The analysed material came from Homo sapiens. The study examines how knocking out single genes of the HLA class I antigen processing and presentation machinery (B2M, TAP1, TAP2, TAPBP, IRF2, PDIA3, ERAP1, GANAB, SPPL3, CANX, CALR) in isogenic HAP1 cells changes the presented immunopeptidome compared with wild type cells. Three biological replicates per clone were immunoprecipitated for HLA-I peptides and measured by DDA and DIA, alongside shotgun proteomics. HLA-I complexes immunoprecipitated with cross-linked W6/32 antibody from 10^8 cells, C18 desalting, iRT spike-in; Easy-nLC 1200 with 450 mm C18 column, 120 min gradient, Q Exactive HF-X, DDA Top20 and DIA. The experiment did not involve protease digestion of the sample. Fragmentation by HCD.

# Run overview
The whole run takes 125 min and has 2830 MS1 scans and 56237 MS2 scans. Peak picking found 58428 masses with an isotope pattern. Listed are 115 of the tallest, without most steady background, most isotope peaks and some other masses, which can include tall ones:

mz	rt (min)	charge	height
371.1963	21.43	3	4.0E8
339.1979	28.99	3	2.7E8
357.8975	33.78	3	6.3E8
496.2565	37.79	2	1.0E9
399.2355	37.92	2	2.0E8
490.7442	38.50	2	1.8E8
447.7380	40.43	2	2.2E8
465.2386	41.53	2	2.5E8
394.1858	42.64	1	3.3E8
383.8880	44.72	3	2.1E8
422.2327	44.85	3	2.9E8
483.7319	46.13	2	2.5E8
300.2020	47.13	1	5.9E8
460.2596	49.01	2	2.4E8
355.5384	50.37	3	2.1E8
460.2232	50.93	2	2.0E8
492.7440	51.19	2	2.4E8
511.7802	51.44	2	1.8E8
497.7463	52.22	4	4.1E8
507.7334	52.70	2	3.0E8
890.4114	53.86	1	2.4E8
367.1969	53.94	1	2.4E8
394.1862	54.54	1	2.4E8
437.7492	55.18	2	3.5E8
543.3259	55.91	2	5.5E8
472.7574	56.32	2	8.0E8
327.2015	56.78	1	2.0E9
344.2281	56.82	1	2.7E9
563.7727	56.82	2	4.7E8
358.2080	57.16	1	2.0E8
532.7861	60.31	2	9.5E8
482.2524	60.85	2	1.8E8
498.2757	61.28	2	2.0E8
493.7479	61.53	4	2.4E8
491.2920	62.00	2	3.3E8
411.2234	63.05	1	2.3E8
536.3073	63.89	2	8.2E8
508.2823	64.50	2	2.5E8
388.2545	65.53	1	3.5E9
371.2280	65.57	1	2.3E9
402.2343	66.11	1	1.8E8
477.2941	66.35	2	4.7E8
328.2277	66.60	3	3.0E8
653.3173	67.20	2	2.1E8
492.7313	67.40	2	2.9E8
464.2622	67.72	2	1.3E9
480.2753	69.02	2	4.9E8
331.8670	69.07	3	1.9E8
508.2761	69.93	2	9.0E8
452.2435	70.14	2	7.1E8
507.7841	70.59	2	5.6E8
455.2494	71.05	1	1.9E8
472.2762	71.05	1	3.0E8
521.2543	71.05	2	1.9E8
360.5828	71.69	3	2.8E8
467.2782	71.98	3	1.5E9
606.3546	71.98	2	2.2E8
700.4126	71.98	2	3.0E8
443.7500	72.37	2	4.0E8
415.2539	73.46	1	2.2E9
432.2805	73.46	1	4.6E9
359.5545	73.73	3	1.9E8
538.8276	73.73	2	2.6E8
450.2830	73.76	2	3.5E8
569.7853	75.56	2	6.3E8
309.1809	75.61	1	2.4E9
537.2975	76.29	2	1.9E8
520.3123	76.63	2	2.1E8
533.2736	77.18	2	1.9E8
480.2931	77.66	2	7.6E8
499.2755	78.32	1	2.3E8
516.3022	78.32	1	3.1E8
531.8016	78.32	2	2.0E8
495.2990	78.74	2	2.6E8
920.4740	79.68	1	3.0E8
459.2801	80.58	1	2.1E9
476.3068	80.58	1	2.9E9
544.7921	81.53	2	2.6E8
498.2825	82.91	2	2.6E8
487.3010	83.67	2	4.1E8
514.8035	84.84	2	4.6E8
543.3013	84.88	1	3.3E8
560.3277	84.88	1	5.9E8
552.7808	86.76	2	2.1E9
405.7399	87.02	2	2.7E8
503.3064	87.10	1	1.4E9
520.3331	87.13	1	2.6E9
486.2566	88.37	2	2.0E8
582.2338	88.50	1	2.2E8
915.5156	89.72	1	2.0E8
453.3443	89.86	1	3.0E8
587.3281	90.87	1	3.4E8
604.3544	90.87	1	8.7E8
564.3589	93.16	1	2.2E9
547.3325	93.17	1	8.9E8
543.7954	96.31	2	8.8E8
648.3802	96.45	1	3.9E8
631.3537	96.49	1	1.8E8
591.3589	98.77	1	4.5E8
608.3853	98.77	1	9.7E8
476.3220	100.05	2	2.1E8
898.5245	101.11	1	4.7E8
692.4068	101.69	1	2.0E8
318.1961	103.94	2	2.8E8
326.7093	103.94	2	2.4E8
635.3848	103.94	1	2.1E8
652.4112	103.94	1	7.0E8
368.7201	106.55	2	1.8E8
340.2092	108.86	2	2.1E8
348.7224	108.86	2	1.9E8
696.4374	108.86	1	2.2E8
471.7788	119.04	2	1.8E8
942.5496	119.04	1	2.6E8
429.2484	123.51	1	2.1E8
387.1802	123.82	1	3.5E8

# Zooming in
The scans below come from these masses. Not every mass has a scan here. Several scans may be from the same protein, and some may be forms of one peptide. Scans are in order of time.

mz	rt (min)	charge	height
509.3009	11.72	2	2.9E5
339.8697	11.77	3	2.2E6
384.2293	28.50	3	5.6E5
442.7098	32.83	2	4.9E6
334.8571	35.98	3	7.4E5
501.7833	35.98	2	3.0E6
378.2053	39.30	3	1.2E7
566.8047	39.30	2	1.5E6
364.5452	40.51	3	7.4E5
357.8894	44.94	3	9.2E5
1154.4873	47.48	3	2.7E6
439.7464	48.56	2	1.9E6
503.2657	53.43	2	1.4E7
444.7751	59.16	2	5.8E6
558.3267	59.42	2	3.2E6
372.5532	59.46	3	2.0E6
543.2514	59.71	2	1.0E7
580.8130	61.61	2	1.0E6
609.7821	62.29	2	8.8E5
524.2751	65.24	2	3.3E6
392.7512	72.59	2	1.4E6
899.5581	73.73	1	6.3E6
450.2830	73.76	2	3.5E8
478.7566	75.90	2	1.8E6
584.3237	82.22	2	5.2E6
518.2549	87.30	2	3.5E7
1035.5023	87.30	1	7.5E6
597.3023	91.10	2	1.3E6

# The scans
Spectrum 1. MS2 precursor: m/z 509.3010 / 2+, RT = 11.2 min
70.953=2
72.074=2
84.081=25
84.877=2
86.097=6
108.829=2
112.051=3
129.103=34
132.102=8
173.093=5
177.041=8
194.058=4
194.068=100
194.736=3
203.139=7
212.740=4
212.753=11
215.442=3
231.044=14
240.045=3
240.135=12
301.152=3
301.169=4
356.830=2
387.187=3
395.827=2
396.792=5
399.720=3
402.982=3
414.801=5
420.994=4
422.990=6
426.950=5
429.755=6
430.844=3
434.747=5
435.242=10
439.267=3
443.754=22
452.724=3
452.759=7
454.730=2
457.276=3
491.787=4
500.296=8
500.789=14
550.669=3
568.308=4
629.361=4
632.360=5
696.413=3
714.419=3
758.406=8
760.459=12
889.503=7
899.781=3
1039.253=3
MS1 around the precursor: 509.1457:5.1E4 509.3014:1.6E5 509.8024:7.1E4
Peaks accounted for:
m/z 132.102: y1
m/z 203.139: y2
m/z 632.360: y6
m/z 760.459: y7
m/z 889.503: y8
m/z 457.276: b4
m/z 714.419: b6
m/z 443.754: b8^2
m/z 240.135: b2-H2O
m/z 439.267: b4-H2O
m/z 696.413: b6-H2O
m/z 399.720: b7-NH3^2
m/z 434.747: b8-H2O^2
m/z 435.242: b8-NH3^2
m/z 500.296: parent-H2O^2
m/z 500.789: parent-NH3^2
m/z 84.081: immonium K-NH3
m/z 86.097: immonium L/I
Peptide: KEKAKETAL
P(correct): 99%
Protein: PRELI domain-containing protein 1, mitochondrial (PRELID1, Q9Y255)

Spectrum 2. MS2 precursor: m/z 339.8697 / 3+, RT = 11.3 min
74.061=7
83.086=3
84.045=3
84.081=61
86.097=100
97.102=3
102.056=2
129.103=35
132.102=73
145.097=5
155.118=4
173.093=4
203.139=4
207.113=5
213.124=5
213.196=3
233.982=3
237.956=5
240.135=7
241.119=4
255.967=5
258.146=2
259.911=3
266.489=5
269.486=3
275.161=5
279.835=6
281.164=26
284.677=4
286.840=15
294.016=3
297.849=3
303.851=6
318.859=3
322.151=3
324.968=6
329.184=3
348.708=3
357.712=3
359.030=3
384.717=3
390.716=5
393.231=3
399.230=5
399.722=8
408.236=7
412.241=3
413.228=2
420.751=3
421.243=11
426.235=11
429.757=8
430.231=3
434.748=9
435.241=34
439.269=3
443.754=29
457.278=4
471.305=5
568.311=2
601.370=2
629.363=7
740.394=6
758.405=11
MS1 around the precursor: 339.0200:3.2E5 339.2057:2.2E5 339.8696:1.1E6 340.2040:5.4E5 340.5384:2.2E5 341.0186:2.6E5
Same neutral mass as scan 1, at another charge and at about the same time. The peaks in common include scan 1's b4, b8^2, y1 and y2.
Peaks accounted for:
m/z 132.102: y1
m/z 203.139: y2
m/z 281.164: y5^2
m/z 258.146: b2
m/z 457.278: b4
m/z 357.712: b6^2
m/z 408.236: b7^2
m/z 443.754: b8^2
m/z 240.135: b2-H2O
m/z 241.119: b2-NH3
m/z 439.269: b4-H2O
m/z 284.677: b5-NH3^2
m/z 348.708: b6-H2O^2
m/z 399.230: b7-H2O^2
m/z 399.722: b7-NH3^2
m/z 434.748: b8-H2O^2
m/z 435.241: b8-NH3^2
m/z 145.097: int. TA-CO
m/z 173.093: int. TA
m/z 329.184: int. EKA
m/z 430.231: int. AKET
m/z 74.061: immonium T
m/z 84.045: immonium E-H2O
m/z 84.081: immonium K-NH3
m/z 86.097: immonium L/I
m/z 102.056: immonium E
Peptide: KEKAKETAL
P(correct): 99%
Protein: PRELI domain-containing protein 1, mitochondrial (PRELID1, Q9Y255)

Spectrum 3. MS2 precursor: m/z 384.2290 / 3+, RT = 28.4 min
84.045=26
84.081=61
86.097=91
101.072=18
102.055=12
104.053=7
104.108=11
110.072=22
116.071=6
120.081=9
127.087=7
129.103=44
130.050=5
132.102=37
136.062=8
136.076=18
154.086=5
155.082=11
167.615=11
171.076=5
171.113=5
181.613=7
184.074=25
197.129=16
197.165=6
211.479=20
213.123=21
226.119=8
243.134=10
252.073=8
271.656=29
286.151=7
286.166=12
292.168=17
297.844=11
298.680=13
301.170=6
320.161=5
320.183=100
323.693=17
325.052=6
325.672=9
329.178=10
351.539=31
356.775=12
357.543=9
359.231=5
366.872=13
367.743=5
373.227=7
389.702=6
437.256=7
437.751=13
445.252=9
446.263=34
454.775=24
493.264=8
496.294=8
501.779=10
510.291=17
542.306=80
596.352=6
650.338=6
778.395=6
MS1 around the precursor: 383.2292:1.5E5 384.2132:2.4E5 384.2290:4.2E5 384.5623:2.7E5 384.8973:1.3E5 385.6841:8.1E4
Peaks accounted for:
m/z 132.102: y1
m/z 446.263: b7^2
m/z 510.291: b8^2
m/z 243.134: y2-NH3
m/z 181.613: b3-NH3^2
m/z 323.693: b5-NH3^2
m/z 373.227: b6-NH3^2
m/z 437.256: b7-H2O^2
m/z 437.751: b7-NH3^2
m/z 501.779: b8-NH3^2
m/z 84.045: immonium E-H2O
m/z 84.081: immonium K-NH3
m/z 86.097: immonium L/I
m/z 101.072: immonium Q
m/z 102.055: immonium E
m/z 110.072: immonium H
Peptide: KLHQRVEQL
P(correct): 90%
Protein: CCAAT/enhancer-binding protein delta (CEBPD, P49716)

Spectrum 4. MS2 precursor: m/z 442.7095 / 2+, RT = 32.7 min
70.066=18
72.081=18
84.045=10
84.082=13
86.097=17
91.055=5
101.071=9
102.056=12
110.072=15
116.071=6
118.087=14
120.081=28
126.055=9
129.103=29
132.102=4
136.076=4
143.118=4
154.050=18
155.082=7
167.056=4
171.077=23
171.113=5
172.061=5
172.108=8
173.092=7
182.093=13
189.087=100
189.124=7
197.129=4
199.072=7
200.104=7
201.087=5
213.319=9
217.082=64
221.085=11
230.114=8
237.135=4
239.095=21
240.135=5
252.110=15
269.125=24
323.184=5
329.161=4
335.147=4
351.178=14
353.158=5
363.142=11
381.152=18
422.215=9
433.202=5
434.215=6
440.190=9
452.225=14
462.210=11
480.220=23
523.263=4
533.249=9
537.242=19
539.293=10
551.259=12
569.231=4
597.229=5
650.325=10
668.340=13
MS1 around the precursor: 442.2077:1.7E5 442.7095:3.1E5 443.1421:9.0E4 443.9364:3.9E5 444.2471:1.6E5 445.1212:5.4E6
Peaks accounted for:
m/z 118.087: y1
m/z 189.124: y2
m/z 539.293: y6
m/z 668.340: y7
m/z 217.082: b2
m/z 597.229: b6
m/z 171.113: y2-H2O
m/z 650.325: y7-H2O
m/z 199.072: b2-H2O
m/z 189.087: a2
m/z 569.231: a6
m/z 252.110: int. GGH
m/z 351.178: int. GGHV
m/z 381.152: int. EGGH
m/z 72.081: immonium V
m/z 84.045: immonium E-H2O
m/z 102.056: immonium E
m/z 110.072: immonium H
Peptide: SEEGGHVAV
P(correct): 99%
Protein: 6-phosphofructo-2-kinase/fructose-2,6-bisphosphatase 4 (PFKFB4, Q16877)

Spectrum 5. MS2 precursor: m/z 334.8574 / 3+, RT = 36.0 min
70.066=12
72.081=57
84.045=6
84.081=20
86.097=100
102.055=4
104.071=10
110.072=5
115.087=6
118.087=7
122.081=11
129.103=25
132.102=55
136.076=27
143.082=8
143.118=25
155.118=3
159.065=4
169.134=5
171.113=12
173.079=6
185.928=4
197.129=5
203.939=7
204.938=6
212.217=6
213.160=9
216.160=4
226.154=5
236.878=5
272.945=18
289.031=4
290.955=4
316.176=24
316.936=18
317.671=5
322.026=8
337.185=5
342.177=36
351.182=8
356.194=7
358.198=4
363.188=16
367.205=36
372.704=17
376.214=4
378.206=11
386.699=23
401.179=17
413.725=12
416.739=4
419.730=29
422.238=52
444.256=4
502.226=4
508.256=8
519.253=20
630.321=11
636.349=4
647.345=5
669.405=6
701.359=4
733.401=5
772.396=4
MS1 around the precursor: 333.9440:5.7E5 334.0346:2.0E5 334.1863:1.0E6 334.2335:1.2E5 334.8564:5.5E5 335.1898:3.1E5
Peaks accounted for:
m/z 132.102: y1
m/z 401.179: b3
m/z 502.226: b4
m/z 630.321: b5
m/z 701.359: b6
m/z 351.182: b6^2
m/z 772.396: b7
m/z 386.699: b7^2
m/z 213.160: y2-H2O
m/z 342.177: b6-H2O^2
m/z 72.081: immonium V
m/z 84.045: immonium E-H2O
m/z 84.081: immonium K-NH3
m/z 86.097: immonium L/I
m/z 102.055: immonium E
Peptide: REDTKAAVL
P(correct): 99%
Protein: ATP-dependent RNA helicase DDX54 (DDX54, Q8TDD1)

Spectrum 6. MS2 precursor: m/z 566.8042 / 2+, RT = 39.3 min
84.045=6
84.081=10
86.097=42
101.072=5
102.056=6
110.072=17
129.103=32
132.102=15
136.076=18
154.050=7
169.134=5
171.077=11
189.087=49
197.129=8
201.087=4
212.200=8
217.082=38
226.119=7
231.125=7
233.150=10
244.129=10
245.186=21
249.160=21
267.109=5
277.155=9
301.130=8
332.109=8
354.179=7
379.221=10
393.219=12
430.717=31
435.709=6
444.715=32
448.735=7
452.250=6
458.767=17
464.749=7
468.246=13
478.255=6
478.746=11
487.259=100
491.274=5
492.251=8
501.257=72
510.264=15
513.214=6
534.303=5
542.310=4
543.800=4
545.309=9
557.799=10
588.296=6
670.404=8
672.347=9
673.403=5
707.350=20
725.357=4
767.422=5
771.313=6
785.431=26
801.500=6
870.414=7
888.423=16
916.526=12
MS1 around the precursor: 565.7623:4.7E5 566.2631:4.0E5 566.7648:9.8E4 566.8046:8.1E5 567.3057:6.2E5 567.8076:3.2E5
Peaks accounted for:
m/z 132.102: y1
m/z 245.186: y2
m/z 545.309: y4
m/z 673.403: y5
m/z 801.500: y6
m/z 916.526: y7
m/z 458.767: y7^2
m/z 217.082: b2
m/z 332.109: b3
m/z 588.296: b5
m/z 725.357: b6
m/z 888.423: b7
m/z 444.715: b7^2
m/z 501.257: b8^2
m/z 707.350: b6-H2O
m/z 354.179: b6-H2O^2
m/z 870.414: b7-H2O
m/z 435.709: b7-H2O^2
m/z 492.251: b8-H2O^2
m/z 189.087: a2
m/z 557.799: parent-H2O^2
m/z 244.129: int. DK
m/z 249.160: int. YI-CO
m/z 277.155: int. YI
m/z 301.130: int. HY
m/z 542.310: int. KHYI
m/z 84.045: immonium E-H2O
m/z 84.081: immonium K-NH3
m/z 86.097: immonium L/I
m/z 102.056: immonium E
m/z 110.072: immonium H
m/z 136.076: immonium Y
Peptide: SEDKKHYIL
P(correct): 99%
Protein: Complex I assembly factor ACAD9, mitochondrial (ACAD9, Q9H845)

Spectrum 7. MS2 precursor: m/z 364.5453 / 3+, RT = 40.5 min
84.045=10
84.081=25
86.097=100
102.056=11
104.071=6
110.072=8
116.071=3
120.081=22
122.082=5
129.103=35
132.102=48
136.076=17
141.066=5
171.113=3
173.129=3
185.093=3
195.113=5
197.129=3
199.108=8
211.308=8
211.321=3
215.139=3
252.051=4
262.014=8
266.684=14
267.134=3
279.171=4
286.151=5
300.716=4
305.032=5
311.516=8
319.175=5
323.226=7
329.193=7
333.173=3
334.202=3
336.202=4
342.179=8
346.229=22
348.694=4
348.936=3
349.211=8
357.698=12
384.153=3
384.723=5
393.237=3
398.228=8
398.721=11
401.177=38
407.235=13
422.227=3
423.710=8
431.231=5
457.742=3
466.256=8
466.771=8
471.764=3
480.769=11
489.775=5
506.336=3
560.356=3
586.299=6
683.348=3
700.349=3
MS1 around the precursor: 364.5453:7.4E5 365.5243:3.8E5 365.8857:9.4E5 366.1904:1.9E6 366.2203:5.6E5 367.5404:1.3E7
Peaks accounted for:
m/z 132.102: y1
m/z 279.171: y2
m/z 506.336: y4
m/z 346.229: y6^2
m/z 286.151: b2
m/z 401.177: b3
m/z 586.299: b5
m/z 357.698: b6^2
m/z 407.235: b7^2
m/z 480.769: b8^2
m/z 384.153: b3-NH3
m/z 348.694: b6-H2O^2
m/z 398.228: b7-H2O^2
m/z 398.721: b7-NH3^2
m/z 471.764: b8-H2O^2
m/z 84.045: immonium E-H2O
m/z 84.081: immonium K-NH3
m/z 86.097: immonium L/I
m/z 102.056: immonium E
m/z 120.081: immonium F
Peptide: REDGKKVFL
P(correct): 99%
Protein: Tubby protein homolog (TUB, P50607)

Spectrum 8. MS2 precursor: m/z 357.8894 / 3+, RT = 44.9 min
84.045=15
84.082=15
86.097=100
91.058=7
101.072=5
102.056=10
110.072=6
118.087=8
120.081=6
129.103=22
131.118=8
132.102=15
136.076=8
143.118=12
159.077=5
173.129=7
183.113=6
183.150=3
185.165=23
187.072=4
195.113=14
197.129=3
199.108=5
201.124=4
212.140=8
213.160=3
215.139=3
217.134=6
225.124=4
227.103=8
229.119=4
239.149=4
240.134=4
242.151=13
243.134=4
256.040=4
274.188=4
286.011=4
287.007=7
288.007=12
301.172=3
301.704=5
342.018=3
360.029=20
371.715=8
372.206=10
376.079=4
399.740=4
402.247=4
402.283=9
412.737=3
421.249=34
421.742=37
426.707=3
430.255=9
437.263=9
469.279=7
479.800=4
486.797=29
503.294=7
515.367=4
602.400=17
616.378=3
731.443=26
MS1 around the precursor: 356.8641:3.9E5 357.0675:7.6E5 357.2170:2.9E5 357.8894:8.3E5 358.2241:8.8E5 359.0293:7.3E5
Peaks accounted for:
m/z 118.087: y1
m/z 274.188: y2
m/z 402.283: y3
m/z 515.367: y4
m/z 602.400: y5
m/z 301.704: y5^2
m/z 731.443: y6
m/z 430.255: y7^2
m/z 486.797: y8^2
m/z 213.160: b2
m/z 399.740: b7^2
m/z 421.249: y7-H2O^2
m/z 421.742: y7-NH3^2
m/z 469.279: b8-NH3^2
m/z 185.165: a2
m/z 173.129: int. SI-CO
m/z 183.113: int. SI-H2O
m/z 201.124: int. SI
m/z 242.151: int. LQ
m/z 84.045: immonium E-H2O
m/z 84.082: immonium K-NH3
m/z 86.097: immonium L/I
m/z 101.072: immonium Q
m/z 102.056: immonium E
Peptide: VLQESIKRV
P(correct): 99%
Protein: TAF5-like RNA polymerase II p300/CBP-associated factor-associated factor 65 kDa subunit 5L (TAF5L, O75529)

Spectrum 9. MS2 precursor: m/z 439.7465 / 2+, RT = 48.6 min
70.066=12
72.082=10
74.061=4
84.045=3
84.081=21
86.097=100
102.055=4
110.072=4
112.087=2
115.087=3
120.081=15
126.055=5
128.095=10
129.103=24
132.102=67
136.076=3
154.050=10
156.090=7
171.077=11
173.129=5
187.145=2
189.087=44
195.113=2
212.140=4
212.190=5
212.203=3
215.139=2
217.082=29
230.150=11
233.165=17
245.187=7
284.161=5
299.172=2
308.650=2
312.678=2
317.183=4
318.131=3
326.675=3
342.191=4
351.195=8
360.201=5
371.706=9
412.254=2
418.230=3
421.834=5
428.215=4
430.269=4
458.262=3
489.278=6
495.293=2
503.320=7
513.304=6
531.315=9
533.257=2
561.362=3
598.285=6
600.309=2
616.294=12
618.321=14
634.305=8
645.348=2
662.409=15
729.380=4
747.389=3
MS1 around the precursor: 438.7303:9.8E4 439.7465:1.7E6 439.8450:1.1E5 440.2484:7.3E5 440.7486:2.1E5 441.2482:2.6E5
Peaks accounted for:
m/z 132.102: y1
m/z 245.187: y2
m/z 561.362: y5
m/z 662.409: y6
m/z 217.082: b2
m/z 318.131: b3
m/z 533.257: b5
m/z 634.305: b6
m/z 747.389: b7
m/z 428.215: b4-H2O
m/z 616.294: b6-H2O
m/z 308.650: b6-H2O^2
m/z 729.380: b7-H2O
m/z 189.087: a2
m/z 187.145: int. TL-CO
m/z 212.140: int. TK-H2O
m/z 215.139: int. TL
m/z 230.150: int. TK
m/z 299.172: int. TKS-H2O
m/z 317.183: int. TKS
m/z 418.230: int. TKST
m/z 430.269: int. KSTL
m/z 74.061: immonium T
m/z 84.045: immonium E-H2O
m/z 84.081: immonium K-NH3
m/z 86.097: immonium L/I
m/z 102.055: immonium E
Peptide: SETKSTLL
P(correct): 95%
Protein: Kinesin-1 heavy chain (KIF5B, P33176)

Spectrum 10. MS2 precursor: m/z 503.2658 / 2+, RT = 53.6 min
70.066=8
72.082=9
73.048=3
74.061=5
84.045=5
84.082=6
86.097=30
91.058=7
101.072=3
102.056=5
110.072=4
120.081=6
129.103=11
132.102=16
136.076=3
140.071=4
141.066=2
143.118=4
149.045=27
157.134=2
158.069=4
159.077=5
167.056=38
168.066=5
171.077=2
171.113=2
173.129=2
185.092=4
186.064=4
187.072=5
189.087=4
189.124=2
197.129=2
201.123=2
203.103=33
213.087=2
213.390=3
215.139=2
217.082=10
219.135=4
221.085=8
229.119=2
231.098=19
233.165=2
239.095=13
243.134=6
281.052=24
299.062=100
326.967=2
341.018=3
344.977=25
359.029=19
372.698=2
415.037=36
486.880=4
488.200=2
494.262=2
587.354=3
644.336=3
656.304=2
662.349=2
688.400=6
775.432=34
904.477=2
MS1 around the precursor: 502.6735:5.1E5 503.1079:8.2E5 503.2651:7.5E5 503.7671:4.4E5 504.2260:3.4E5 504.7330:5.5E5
Peaks accounted for:
m/z 132.102: y1
m/z 587.354: y5
m/z 688.400: y6
m/z 775.432: y7
m/z 904.477: y8
m/z 231.098: b2
m/z 243.134: y2-H2O
m/z 213.087: b2-H2O
m/z 74.061: a1
m/z 203.103: a2
m/z 494.262: parent-H2O^2
m/z 72.082: immonium V
m/z 84.045: immonium E-H2O
m/z 86.097: immonium L/I
m/z 102.056: immonium E
Peptide: TESTARVEL
P(correct): 99%
Protein: Transcription elongation factor SPT5 (SUPT5H, O00267)

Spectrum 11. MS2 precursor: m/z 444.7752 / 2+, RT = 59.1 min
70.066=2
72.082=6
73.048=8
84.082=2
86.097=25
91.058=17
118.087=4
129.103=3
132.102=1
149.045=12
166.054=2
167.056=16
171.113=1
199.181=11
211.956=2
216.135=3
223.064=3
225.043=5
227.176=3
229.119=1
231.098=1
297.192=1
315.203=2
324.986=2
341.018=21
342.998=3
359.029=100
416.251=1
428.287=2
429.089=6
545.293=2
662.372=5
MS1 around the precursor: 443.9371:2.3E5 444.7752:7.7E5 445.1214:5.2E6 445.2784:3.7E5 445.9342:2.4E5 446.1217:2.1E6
Peaks accounted for:
m/z 118.087: y1
m/z 662.372: y6
m/z 227.176: b2
m/z 229.119: y2-H2O
m/z 199.181: a2
m/z 72.082: immonium V
m/z 84.082: immonium K-NH3
m/z 86.097: immonium L/I
Peptide: ILSKVTEV
P(correct): 45%
Competing matches: KVSITDLL (confidence 10%)
More than one peptide fits the precursor and some of the fragments.
Protein: EMILIN-3 (EMILIN3, Q9NT22), if the peptide is right

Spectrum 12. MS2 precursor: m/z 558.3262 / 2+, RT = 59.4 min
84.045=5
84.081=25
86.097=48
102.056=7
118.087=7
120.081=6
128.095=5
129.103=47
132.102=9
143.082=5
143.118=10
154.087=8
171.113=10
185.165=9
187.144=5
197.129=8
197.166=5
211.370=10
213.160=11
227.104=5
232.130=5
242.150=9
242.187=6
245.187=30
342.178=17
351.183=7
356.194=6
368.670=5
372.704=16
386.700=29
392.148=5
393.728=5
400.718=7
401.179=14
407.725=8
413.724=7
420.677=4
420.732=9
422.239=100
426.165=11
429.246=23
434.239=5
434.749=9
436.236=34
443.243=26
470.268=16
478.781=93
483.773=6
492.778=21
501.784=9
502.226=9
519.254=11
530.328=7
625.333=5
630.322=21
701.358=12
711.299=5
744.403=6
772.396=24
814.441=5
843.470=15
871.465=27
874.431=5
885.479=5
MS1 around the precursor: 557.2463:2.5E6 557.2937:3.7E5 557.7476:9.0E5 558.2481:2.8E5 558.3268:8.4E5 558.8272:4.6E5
Against scan 5, the neutral mass is about 113.09 Da heavier. Recurring here: that scan's b3, b4, b5, b6, b6^2, b7, b7^2 and y1.
Peaks accounted for:
m/z 132.102: y1
m/z 245.187: y2
m/z 401.179: b3
m/z 502.226: b4
m/z 630.322: b5
m/z 701.358: b6
m/z 351.183: b6^2
m/z 772.396: b7
m/z 386.700: b7^2
m/z 871.465: b8
m/z 436.236: b8^2
m/z 492.778: b9^2
m/z 342.178: b6-H2O^2
m/z 483.773: b9-H2O^2
m/z 744.403: a7
m/z 843.470: a8
m/z 242.150: int. AAV
m/z 84.045: immonium E-H2O
m/z 84.081: immonium K-NH3
m/z 86.097: immonium L/I
m/z 102.056: immonium E
Peptide: REDTKAAVLL
P(correct): 99%
Protein: ATP-dependent RNA helicase DDX54 (DDX54, Q8TDD1)

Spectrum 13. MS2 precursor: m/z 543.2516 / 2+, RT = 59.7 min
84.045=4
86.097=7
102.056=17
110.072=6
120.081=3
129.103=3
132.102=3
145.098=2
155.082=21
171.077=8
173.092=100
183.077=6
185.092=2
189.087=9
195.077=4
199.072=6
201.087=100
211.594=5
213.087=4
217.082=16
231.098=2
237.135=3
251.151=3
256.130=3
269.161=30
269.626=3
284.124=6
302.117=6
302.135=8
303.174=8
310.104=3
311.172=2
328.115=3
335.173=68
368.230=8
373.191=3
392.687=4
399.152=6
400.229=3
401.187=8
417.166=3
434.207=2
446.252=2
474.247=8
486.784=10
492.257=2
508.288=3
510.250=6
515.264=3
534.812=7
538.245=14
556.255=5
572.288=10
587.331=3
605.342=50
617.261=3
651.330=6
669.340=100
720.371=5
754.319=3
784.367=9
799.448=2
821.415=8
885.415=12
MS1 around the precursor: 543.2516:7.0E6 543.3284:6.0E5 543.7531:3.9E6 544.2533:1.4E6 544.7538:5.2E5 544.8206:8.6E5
Peaks accounted for:
m/z 132.102: y1
m/z 269.161: y2
m/z 368.230: y3
m/z 515.264: y4
m/z 572.288: y5
m/z 669.340: y6
m/z 335.173: y6^2
m/z 784.367: y7
m/z 392.687: y7^2
m/z 885.415: y8
m/z 201.087: b2
m/z 302.135: b3
m/z 417.166: b4
m/z 251.151: y2-H2O
m/z 508.288: y5-CH4SO
m/z 605.342: y6-CH4SO
m/z 303.174: y6-CH4SO^2
m/z 720.371: y7-CH4SO
m/z 821.415: y8-CH4SO
m/z 434.207: y8-H2O^2
m/z 183.077: b2-H2O
m/z 284.124: b3-H2O
m/z 399.152: b4-H2O
m/z 173.092: a2
m/z 155.082: int. PG
m/z 185.092: int. DP-CO
m/z 189.087: int. TD-CO
m/z 199.072: int. TD-H2O
m/z 213.087: int. DP
m/z 217.082: int. TD
m/z 231.098: int. ET
m/z 237.135: int. VH
m/z 302.117: int. PGM[Oxidation]
m/z 401.187: int. PGM[Oxidation]V
m/z 538.245: int. PGM[Oxidation]VH
m/z 84.045: immonium E-H2O
m/z 86.097: immonium L/I
m/z 102.056: immonium E
m/z 110.072: immonium H
Peptide: AETDPGM[Oxidation]VHL
P(correct): 99%
Protein: CCR4-NOT transcription complex subunit 2 (CNOT2, Q9NZN8)

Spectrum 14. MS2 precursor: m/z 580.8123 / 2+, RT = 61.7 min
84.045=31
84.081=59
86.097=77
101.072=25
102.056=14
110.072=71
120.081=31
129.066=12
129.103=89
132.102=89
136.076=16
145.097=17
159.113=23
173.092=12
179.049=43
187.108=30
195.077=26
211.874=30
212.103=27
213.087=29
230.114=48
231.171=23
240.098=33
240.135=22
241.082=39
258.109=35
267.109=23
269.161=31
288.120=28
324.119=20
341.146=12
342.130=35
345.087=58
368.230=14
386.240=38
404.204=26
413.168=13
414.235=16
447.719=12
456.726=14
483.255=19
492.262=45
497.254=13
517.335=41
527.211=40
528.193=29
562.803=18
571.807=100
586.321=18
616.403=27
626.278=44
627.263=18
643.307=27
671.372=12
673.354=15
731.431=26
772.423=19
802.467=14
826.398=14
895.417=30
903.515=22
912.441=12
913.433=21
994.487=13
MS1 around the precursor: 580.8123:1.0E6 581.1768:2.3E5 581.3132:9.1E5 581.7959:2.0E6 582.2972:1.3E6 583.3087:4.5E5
Peaks accounted for:
m/z 132.102: y1
m/z 231.171: y2
m/z 517.335: y5
m/z 616.403: y6
m/z 731.431: y7
m/z 802.467: y8
m/z 903.515: y9
m/z 258.109: b2
m/z 240.098: b2-H2O
m/z 241.082: b2-NH3
m/z 341.146: b3-H2O
m/z 342.130: b3-NH3
m/z 413.168: b4-NH3
m/z 527.211: b5-H2O
m/z 528.193: b5-NH3
m/z 626.278: b6-H2O
m/z 627.263: b6-NH3
m/z 826.398: b8-NH3
m/z 912.441: b9-H2O
m/z 913.433: b9-NH3
m/z 456.726: b9-H2O^2
m/z 101.072: a1
m/z 230.114: a2
m/z 571.807: parent-H2O^2
m/z 145.097: int. TA-CO
m/z 159.113: int. SV-CO
m/z 173.092: int. TA
m/z 187.108: int. SV
m/z 288.120: int. TAD
m/z 386.240: int. VKAS
m/z 414.235: int. ADVK
m/z 84.045: immonium E-H2O
m/z 84.081: immonium K-NH3
m/z 86.097: immonium L/I
m/z 102.056: immonium E
Peptide: QETADVKASVL
P(correct): 99%
Protein: Nuclear pore complex protein Nup93 (NUP93, Q8N1F7)

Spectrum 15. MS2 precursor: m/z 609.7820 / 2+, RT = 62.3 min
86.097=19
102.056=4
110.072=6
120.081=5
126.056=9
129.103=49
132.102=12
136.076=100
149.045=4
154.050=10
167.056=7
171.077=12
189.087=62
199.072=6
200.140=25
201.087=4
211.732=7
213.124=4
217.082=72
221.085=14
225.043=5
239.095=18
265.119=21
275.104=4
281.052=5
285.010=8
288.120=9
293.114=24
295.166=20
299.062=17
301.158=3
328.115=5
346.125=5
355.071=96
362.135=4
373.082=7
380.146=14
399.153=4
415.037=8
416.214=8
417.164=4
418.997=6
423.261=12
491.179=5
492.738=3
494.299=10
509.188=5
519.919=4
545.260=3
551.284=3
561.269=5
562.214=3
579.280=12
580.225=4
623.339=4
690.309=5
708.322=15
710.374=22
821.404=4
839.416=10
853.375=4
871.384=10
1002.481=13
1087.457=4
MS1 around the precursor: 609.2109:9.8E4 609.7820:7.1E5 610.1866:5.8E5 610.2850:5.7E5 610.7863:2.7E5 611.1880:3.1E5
Peaks accounted for:
m/z 132.102: y1
m/z 295.166: y2
m/z 423.261: y3
m/z 494.299: y4
m/z 623.339: y5
m/z 710.374: y6
m/z 839.416: y7
m/z 1002.481: y8
m/z 217.082: b2
m/z 380.146: b3
m/z 509.188: b4
m/z 1087.457: b9
m/z 821.404: y7-H2O
m/z 492.738: y8-H2O^2
m/z 199.072: b2-H2O
m/z 362.135: b3-H2O
m/z 491.179: b4-H2O
m/z 189.087: a2
m/z 200.140: int. AK
m/z 201.087: int. EA
m/z 265.119: int. EY-CO
m/z 275.104: int. EY-H2O
m/z 288.120: int. SEA
m/z 293.114: int. EY
m/z 328.115: int. ESE-H2O
m/z 346.125: int. ESE
m/z 416.214: int. SEAK
m/z 417.164: int. ESEA
m/z 86.097: immonium L/I
m/z 102.056: immonium E
m/z 136.076: immonium Y
Peptide: SEYESEAKYL
P(correct): 99%
Protein: HAUS augmin-like complex subunit 1 (HAUS1, Q96CS2)

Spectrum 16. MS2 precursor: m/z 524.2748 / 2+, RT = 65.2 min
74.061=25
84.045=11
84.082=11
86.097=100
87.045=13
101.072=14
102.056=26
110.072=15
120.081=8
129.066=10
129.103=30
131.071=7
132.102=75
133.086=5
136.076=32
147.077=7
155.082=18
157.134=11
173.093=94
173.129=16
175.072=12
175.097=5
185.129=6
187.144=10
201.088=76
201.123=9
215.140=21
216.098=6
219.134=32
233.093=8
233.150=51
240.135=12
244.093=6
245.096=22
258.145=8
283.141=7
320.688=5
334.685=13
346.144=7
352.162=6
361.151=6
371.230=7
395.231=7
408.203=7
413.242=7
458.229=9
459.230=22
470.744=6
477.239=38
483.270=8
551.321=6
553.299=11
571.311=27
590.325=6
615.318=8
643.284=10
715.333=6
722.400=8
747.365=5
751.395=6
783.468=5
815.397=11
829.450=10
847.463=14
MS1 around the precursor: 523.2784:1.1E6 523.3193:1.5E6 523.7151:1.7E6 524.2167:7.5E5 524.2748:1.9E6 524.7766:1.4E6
Peaks accounted for:
m/z 132.102: y1
m/z 233.150: y2
m/z 477.239: y4
m/z 590.325: y5
m/z 847.463: y7
m/z 201.088: b2
m/z 458.229: b4
m/z 571.311: b5
m/z 334.685: b6^2
m/z 815.397: b7
m/z 408.203: b7^2
m/z 215.140: y2-H2O
m/z 413.242: y4-CH4SO
m/z 459.230: y4-H2O
m/z 783.468: y7-CH4SO
m/z 829.450: y7-H2O
m/z 553.299: b5-H2O
m/z 173.093: a2
m/z 240.135: int. EK-H2O
m/z 245.096: int. PM[Oxidation]
m/z 258.145: int. EK
m/z 346.144: int. PM[Oxidation]T
m/z 371.230: int. EKL
m/z 74.061: immonium T
m/z 84.045: immonium E-H2O
m/z 84.082: immonium K-NH3
m/z 86.097: immonium L/I
m/z 102.056: immonium E
Peptide: AEEKLPM[Oxidation]TL
P(correct): 99%
Protein: Pre-mRNA-splicing factor 18 (PRPF18, Q99633)

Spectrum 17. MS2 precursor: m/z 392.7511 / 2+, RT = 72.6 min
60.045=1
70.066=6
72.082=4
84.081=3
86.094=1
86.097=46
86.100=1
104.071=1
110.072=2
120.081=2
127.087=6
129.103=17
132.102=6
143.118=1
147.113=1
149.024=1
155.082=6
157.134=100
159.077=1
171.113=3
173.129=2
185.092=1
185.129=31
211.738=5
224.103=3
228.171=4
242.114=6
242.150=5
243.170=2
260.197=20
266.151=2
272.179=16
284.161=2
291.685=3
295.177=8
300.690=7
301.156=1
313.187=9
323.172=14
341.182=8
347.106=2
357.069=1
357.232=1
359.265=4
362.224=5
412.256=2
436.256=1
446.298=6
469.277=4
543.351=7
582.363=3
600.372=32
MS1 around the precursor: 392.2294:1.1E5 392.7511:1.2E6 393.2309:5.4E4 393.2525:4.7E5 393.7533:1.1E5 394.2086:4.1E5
Peaks accounted for:
m/z 132.102: y1
m/z 260.197: y2
m/z 359.265: y3
m/z 446.298: y4
m/z 543.351: y5
m/z 272.179: y5^2
m/z 600.372: y6
m/z 300.690: y6^2
m/z 357.232: y7^2
m/z 185.129: b2
m/z 242.150: b3
m/z 243.170: y2-NH3
m/z 582.363: y6-H2O
m/z 291.685: y6-H2O^2
m/z 157.134: a2
m/z 127.087: int. GP-CO
m/z 143.118: int. LG-CO
m/z 155.082: int. GP
m/z 171.113: int. LG
m/z 185.092: int. PS
m/z 224.103: int. GPS-H2O
m/z 228.171: int. VK
m/z 242.114: int. GPS
m/z 266.151: int. PSV-H2O
m/z 284.161: int. PSV
m/z 341.182: int. GPSV
m/z 412.256: int. PSVK
m/z 60.045: immonium S
m/z 70.066: immonium P
m/z 72.082: immonium V
m/z 84.081: immonium K-NH3
m/z 86.097: immonium L/I
Peptide: ALGPSVKL
P(correct): 99%
Protein: Kinesin-like protein KIF26A (KIF26A, Q9ULI4)

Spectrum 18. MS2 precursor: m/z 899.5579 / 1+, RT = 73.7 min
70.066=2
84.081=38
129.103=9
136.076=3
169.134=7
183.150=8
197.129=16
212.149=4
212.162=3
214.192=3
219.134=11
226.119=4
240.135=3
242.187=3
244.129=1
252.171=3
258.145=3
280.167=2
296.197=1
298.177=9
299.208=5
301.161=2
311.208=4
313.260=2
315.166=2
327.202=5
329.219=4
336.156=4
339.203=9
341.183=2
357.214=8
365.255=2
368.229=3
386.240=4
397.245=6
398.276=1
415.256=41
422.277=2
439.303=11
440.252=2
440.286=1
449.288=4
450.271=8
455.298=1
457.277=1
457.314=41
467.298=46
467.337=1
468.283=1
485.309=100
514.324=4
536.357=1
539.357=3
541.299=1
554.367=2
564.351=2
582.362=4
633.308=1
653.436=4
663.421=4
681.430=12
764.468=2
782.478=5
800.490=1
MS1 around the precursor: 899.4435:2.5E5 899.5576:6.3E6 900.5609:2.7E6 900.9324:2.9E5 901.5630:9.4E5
Peaks accounted for:
m/z 219.134: y2
m/z 415.256: y4
m/z 514.324: y5
m/z 242.187: b2
m/z 299.208: b3
m/z 386.240: b4
m/z 485.309: b5
m/z 582.362: b6
m/z 681.430: b7
m/z 782.478: b8
m/z 397.245: y4-H2O
m/z 368.229: b4-H2O
m/z 467.298: b5-H2O
m/z 468.283: b5-NH3
m/z 564.351: b6-H2O
m/z 663.421: b7-H2O
m/z 764.468: b8-H2O
m/z 214.192: a2
m/z 457.314: a5
m/z 554.367: a6
m/z 653.436: a7
m/z 169.134: int. VP-CO
m/z 197.129: int. VP
m/z 226.119: int. GSV-H2O
m/z 240.135: int. LGS-H2O
m/z 244.129: int. GSV
m/z 258.145: int. LGS
m/z 280.167: int. PVT-H2O
m/z 296.197: int. VPV
m/z 298.177: int. PVT
m/z 341.183: int. GSVP
m/z 357.214: int. LGSV
m/z 70.066: immonium P
m/z 84.081: immonium K-NH3
Peptide: KLGSVPVTV
P(correct): 99%
Protein: TRPM8 channel-associated factor 1 (TCAF1, Q9Y4C2)

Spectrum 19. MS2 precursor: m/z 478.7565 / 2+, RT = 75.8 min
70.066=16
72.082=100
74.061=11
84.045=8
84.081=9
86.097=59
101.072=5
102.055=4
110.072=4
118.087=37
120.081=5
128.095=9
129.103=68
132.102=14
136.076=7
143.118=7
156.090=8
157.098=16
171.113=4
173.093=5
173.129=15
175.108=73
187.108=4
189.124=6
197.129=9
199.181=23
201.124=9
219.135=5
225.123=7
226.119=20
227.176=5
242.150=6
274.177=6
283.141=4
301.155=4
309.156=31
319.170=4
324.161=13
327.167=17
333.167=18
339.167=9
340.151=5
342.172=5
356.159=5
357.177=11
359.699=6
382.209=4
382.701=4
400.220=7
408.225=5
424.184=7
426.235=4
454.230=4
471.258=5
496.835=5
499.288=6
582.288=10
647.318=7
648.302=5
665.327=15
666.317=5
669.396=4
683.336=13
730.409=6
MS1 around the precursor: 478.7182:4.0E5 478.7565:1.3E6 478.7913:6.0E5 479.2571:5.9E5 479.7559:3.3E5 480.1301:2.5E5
Peaks accounted for:
m/z 118.087: y1
m/z 175.108: y2
m/z 274.177: y3
m/z 242.150: b2
m/z 357.177: b3
m/z 454.230: b4
m/z 582.288: b5
m/z 683.336: b6
m/z 157.098: y2-H2O
m/z 225.123: b2-NH3
m/z 339.167: b3-H2O
m/z 340.151: b3-NH3
m/z 665.327: b6-H2O
m/z 101.072: a1
m/z 426.235: a4
m/z 173.129: int. TV-CO
m/z 201.124: int. TV
m/z 226.119: int. PQ
m/z 309.156: int. PQT-H2O
m/z 327.167: int. PQT
m/z 70.066: immonium P
m/z 72.082: immonium V
m/z 74.061: immonium T
m/z 84.045: immonium Q-NH3
m/z 86.097: immonium L/I
Peptide: QLDPQTVGV
P(correct): 99%
Protein: Transcription elongation factor SPT5 (SUPT5H, O00267)

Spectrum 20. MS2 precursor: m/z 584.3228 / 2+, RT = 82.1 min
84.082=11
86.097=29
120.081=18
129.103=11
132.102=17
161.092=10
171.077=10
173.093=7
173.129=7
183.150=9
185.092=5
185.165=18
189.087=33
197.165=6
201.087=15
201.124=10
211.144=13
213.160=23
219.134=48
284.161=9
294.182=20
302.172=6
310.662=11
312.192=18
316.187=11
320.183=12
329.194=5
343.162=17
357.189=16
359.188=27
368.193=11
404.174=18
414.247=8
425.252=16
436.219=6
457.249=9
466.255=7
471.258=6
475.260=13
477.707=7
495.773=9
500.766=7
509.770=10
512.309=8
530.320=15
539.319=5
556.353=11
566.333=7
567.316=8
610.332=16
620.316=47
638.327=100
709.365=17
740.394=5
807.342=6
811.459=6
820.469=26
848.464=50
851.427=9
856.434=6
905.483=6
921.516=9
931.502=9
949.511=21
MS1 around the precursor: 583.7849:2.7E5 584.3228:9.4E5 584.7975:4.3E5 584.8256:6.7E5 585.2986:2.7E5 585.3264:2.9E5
Peaks accounted for:
m/z 132.102: y1
m/z 219.134: y2
m/z 320.183: y3
m/z 530.320: y5
m/z 811.459: y8
m/z 357.189: b3
m/z 638.327: b6
m/z 368.193: b7^2
m/z 848.464: b8
m/z 949.511: b9
m/z 475.260: b9^2
m/z 201.124: y2-H2O
m/z 302.172: y3-H2O
m/z 512.309: y5-H2O
m/z 620.316: b6-H2O
m/z 310.662: b6-H2O^2
m/z 359.188: b7-H2O^2
m/z 931.502: b9-H2O
m/z 466.255: b9-H2O^2
m/z 509.770: b10-H2O^2
m/z 329.194: a3
m/z 610.332: a6
m/z 820.469: a8
m/z 921.516: a9
m/z 161.092: int. TS-CO
m/z 171.077: int. TS-H2O
m/z 173.093: int. EA-CO
m/z 183.150: int. PL-CO
m/z 185.092: int. PS
m/z 189.087: int. TS
m/z 201.087: int. EA
m/z 211.144: int. PL
m/z 294.182: int. PLT-H2O
m/z 312.192: int. PLT
m/z 86.097: immonium L/I
Peptide: REAPPSPLTSL
P(correct): 99%
Protein: EMILIN-3 (EMILIN3, Q9NT22)

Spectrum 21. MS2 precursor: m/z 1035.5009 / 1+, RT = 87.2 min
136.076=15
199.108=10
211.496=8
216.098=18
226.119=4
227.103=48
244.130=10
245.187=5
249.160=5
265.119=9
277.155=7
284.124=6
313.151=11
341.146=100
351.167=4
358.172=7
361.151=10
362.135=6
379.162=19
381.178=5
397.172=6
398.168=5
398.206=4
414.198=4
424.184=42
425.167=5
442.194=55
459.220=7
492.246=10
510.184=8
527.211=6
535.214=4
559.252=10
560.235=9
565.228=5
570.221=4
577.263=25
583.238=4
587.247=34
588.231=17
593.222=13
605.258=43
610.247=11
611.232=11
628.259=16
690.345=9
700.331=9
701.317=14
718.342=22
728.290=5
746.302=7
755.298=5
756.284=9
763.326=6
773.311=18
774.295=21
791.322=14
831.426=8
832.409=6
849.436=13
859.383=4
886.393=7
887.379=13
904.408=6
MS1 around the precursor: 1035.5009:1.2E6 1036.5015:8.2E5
Peaks accounted for:
m/z 245.187: y2
m/z 849.436: y7
m/z 284.124: b3
m/z 527.211: b5
m/z 628.259: b6
m/z 791.322: b7
m/z 904.408: b8
m/z 831.426: y7-H2O
m/z 832.409: y7-NH3
m/z 510.184: b5-NH3
m/z 610.247: b6-H2O
m/z 611.232: b6-NH3
m/z 773.311: b7-H2O
m/z 774.295: b7-NH3
m/z 886.393: b8-H2O
m/z 887.379: b8-NH3
m/z 763.326: a7
m/z 341.146: int. PEN
m/z 361.151: int. NTY-H2O
m/z 379.162: int. NTY
m/z 442.194: int. PENT
m/z 492.246: int. NTYI
m/z 605.258: int. PENTY
m/z 718.342: int. PENTYI
m/z 136.076: immonium Y
Peptide: GEPENTYIL
P(correct): 99%
Protein: Dynein light chain Tctex-type protein 2B (DYNLT2B, Q8WW35)

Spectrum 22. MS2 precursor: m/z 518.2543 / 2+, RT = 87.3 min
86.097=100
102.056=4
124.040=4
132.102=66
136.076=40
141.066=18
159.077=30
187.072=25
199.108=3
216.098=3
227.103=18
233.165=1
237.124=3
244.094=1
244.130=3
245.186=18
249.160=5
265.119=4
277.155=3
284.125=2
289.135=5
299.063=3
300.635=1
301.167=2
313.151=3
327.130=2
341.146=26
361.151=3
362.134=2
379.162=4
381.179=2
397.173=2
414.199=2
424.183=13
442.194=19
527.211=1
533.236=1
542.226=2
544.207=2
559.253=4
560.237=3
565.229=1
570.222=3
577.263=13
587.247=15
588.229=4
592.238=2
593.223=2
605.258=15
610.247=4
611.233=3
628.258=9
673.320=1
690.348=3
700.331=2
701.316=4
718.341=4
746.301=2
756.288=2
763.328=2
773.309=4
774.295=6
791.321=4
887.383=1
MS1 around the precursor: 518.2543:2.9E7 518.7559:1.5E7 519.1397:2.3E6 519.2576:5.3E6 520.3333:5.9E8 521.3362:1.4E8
The same neutral mass as scan 21, at another charge and at about the same time. Shared peaks include scan 21's b3, b5, b6, b7 and y2.
Peaks accounted for:
m/z 132.102: y1
m/z 245.186: y2
m/z 187.072: b2
m/z 284.125: b3
m/z 527.211: b5
m/z 628.258: b6
m/z 791.321: b7
m/z 610.247: b6-H2O
m/z 611.233: b6-NH3
m/z 773.309: b7-H2O
m/z 774.295: b7-NH3
m/z 887.383: b8-NH3
m/z 159.077: a2
m/z 763.328: a7
m/z 199.108: int. EP-CO
m/z 216.098: int. NT
m/z 227.103: int. EP
m/z 237.124: int. TY-CO
m/z 244.094: int. EN
m/z 249.160: int. YI-CO
m/z 265.119: int. TY
m/z 277.155: int. YI
m/z 341.146: int. PEN
m/z 361.151: int. NTY-H2O
m/z 379.162: int. NTY
m/z 442.194: int. PENT
m/z 605.258: int. PENTY
m/z 718.341: int. PENTYI
m/z 86.097: immonium L/I
m/z 102.056: immonium E
m/z 136.076: immonium Y
Peptide: GEPENTYIL
P(correct): 99%
Protein: Dynein light chain Tctex-type protein 2B (DYNLT2B, Q8WW35)

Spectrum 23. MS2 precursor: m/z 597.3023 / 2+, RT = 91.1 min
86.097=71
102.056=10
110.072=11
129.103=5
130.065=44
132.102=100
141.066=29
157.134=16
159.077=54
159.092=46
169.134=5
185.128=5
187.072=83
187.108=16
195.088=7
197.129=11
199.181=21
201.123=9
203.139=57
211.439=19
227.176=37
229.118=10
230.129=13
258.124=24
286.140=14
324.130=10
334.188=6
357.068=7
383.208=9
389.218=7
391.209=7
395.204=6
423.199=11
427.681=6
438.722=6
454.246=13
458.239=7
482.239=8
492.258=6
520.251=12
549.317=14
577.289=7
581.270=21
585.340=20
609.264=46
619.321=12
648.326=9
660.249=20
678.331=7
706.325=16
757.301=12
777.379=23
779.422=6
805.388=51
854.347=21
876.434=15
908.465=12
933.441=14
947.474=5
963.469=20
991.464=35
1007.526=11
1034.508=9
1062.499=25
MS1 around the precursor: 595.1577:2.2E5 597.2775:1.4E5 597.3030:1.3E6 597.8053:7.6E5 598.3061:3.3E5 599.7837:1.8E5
Peaks accounted for:
m/z 132.102: y1
m/z 203.139: y2
m/z 389.218: y3
m/z 585.340: y5
m/z 779.422: y7
m/z 908.465: y8
m/z 1007.526: y9
m/z 187.072: b2
m/z 286.140: b3
m/z 609.264: b6
m/z 805.388: b8
m/z 991.464: b9
m/z 1062.499: b10
m/z 185.128: y2-H2O
m/z 159.077: a2
m/z 581.270: a6
m/z 963.469: a9
m/z 1034.508: a10
m/z 169.134: int. PV-CO
m/z 195.088: int. GH
m/z 197.129: int. PV
m/z 201.123: int. EV-CO
m/z 229.118: int. EV
m/z 230.129: int. WA-CO
m/z 258.124: int. WA
m/z 324.130: int. EGH
m/z 334.188: int. HPV
m/z 383.208: int. PVW
m/z 391.209: int. GHPV
m/z 423.199: int. VEGH
m/z 454.246: int. PVWA
m/z 86.097: immonium L/I
m/z 102.056: immonium E
m/z 110.072: immonium H
m/z 159.092: immonium W
Peptide: GEVEGHPVWAL
P(correct): 99%
Protein: Nuclear pore complex protein Nup93 (NUP93, Q8N1F7)

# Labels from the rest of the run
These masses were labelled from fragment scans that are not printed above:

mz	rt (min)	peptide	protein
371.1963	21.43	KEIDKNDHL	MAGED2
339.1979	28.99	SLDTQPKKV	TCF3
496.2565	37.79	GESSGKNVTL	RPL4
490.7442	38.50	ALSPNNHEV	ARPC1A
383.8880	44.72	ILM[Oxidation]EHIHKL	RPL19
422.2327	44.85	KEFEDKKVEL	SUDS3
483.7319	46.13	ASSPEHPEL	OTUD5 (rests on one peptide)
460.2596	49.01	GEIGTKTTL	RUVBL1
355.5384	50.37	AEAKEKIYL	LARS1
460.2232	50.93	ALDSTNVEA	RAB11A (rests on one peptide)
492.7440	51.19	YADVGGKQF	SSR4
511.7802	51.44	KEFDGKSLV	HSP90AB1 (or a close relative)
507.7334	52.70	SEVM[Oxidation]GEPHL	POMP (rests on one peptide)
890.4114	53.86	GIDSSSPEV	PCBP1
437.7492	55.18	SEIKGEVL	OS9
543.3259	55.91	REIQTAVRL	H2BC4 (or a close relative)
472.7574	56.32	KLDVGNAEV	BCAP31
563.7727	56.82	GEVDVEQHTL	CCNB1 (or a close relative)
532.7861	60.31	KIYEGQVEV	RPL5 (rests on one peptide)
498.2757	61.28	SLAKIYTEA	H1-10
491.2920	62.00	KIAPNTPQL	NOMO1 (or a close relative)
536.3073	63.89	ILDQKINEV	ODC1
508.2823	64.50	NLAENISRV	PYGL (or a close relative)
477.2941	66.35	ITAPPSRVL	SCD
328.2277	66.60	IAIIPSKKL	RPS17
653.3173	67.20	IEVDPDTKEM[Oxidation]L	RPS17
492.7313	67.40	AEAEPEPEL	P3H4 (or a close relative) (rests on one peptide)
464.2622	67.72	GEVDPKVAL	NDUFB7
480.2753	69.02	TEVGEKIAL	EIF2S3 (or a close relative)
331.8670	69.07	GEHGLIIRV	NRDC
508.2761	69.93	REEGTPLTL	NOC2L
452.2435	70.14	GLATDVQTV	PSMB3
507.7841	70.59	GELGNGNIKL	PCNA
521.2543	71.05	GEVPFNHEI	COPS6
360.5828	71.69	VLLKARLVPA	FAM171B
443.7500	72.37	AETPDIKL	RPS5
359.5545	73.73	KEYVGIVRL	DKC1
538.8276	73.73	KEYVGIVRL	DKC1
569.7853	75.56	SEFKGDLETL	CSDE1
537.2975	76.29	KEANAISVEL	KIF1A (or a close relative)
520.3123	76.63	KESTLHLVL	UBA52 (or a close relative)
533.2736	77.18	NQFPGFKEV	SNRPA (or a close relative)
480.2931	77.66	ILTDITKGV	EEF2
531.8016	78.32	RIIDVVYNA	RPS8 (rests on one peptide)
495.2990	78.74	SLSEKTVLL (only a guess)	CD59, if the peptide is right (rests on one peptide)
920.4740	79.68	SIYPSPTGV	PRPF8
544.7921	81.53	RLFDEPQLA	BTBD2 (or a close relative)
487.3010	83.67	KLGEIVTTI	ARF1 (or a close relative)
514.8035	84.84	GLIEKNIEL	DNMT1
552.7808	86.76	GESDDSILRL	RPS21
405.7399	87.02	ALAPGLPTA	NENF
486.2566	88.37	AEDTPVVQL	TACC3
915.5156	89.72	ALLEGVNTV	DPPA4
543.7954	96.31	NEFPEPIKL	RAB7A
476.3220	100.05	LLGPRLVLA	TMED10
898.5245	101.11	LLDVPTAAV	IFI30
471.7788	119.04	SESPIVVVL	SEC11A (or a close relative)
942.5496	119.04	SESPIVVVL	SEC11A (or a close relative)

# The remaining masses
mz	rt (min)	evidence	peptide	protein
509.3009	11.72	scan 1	KEKAKETAL	PRELID1
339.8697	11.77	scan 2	KEKAKETAL	PRELID1
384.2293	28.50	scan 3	KLHQRVEQL	CEBPD
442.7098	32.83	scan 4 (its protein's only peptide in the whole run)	SEEGGHVAV	PFKFB4 (rests on one peptide)
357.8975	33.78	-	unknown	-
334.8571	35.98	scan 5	REDTKAAVL	DDX54
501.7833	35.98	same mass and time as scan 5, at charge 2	REDTKAAVL	DDX54
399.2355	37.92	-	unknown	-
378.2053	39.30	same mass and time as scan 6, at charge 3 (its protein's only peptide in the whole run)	SEDKKHYIL	ACAD9 (rests on one peptide)
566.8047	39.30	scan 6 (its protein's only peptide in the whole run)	SEDKKHYIL	ACAD9 (rests on one peptide)
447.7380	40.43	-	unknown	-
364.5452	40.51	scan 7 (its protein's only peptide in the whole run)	REDGKKVFL	TUB (rests on one peptide)
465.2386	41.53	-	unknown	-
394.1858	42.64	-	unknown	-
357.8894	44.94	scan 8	VLQESIKRV	TAF5L
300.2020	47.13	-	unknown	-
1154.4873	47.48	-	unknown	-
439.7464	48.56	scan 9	SETKSTLL	KIF5B
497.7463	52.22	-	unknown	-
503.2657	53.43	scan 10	TESTARVEL	SUPT5H
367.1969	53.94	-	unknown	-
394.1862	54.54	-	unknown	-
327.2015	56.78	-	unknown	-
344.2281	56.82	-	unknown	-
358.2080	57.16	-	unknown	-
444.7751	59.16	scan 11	ILSKVTEV (only a guess)	EMILIN3, if the peptide is right
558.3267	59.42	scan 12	REDTKAAVLL	DDX54
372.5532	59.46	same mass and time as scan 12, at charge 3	REDTKAAVLL	DDX54
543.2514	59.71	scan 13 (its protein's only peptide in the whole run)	AETDPGM[Oxidation]VHL	CNOT2 (rests on one peptide)
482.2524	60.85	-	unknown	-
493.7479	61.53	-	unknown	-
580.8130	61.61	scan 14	QETADVKASVL	NUP93
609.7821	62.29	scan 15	SEYESEAKYL	HAUS1
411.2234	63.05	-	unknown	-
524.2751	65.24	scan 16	AEEKLPM[Oxidation]TL	PRPF18
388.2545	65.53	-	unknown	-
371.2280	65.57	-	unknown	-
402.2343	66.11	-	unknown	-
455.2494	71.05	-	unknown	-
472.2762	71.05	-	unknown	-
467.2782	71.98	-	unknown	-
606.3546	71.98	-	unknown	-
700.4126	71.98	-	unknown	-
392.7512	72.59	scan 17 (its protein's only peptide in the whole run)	ALGPSVKL	KIF26A (rests on one peptide)
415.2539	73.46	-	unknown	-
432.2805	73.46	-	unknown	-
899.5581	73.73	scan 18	KLGSVPVTV	TCAF1
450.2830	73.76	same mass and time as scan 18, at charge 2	KLGSVPVTV	TCAF1
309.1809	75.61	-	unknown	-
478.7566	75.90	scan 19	QLDPQTVGV	SUPT5H
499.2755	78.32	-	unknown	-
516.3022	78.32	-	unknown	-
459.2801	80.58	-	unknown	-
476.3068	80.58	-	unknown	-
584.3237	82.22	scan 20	REAPPSPLTSL	EMILIN3
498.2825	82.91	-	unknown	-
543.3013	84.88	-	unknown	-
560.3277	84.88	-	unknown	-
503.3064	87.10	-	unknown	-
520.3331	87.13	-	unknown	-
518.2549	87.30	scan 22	GEPENTYIL	DYNLT2B
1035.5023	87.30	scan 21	GEPENTYIL	DYNLT2B
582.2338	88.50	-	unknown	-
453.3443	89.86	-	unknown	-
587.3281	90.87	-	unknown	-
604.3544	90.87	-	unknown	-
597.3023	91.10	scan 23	GEVEGHPVWAL	NUP93
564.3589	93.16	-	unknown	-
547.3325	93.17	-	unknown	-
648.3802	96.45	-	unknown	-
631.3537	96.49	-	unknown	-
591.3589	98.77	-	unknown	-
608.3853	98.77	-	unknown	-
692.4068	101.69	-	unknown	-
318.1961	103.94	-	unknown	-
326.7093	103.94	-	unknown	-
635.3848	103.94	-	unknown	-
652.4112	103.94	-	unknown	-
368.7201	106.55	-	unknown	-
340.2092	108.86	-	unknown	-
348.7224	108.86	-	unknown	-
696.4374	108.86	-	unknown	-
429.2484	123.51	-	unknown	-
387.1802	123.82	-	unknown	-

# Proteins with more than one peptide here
- Scans 5 and 12: 2 peptides of ATP-dependent RNA helicase DDX54 (DDX54, Q8TDD1). These scans cover residues 319-328 of its 881 residues.
- Scans 10 and 19: 2 peptides of Transcription elongation factor SPT5 (SUPT5H, O00267). These scans cover residues 541-549 and 728-736 of its 1087 residues.
- Scans 14 and 23: 2 peptides of Nuclear pore complex protein Nup93 (NUP93, Q8N1F7). These scans cover residues 53-63 and 311-321 of its 819 residues.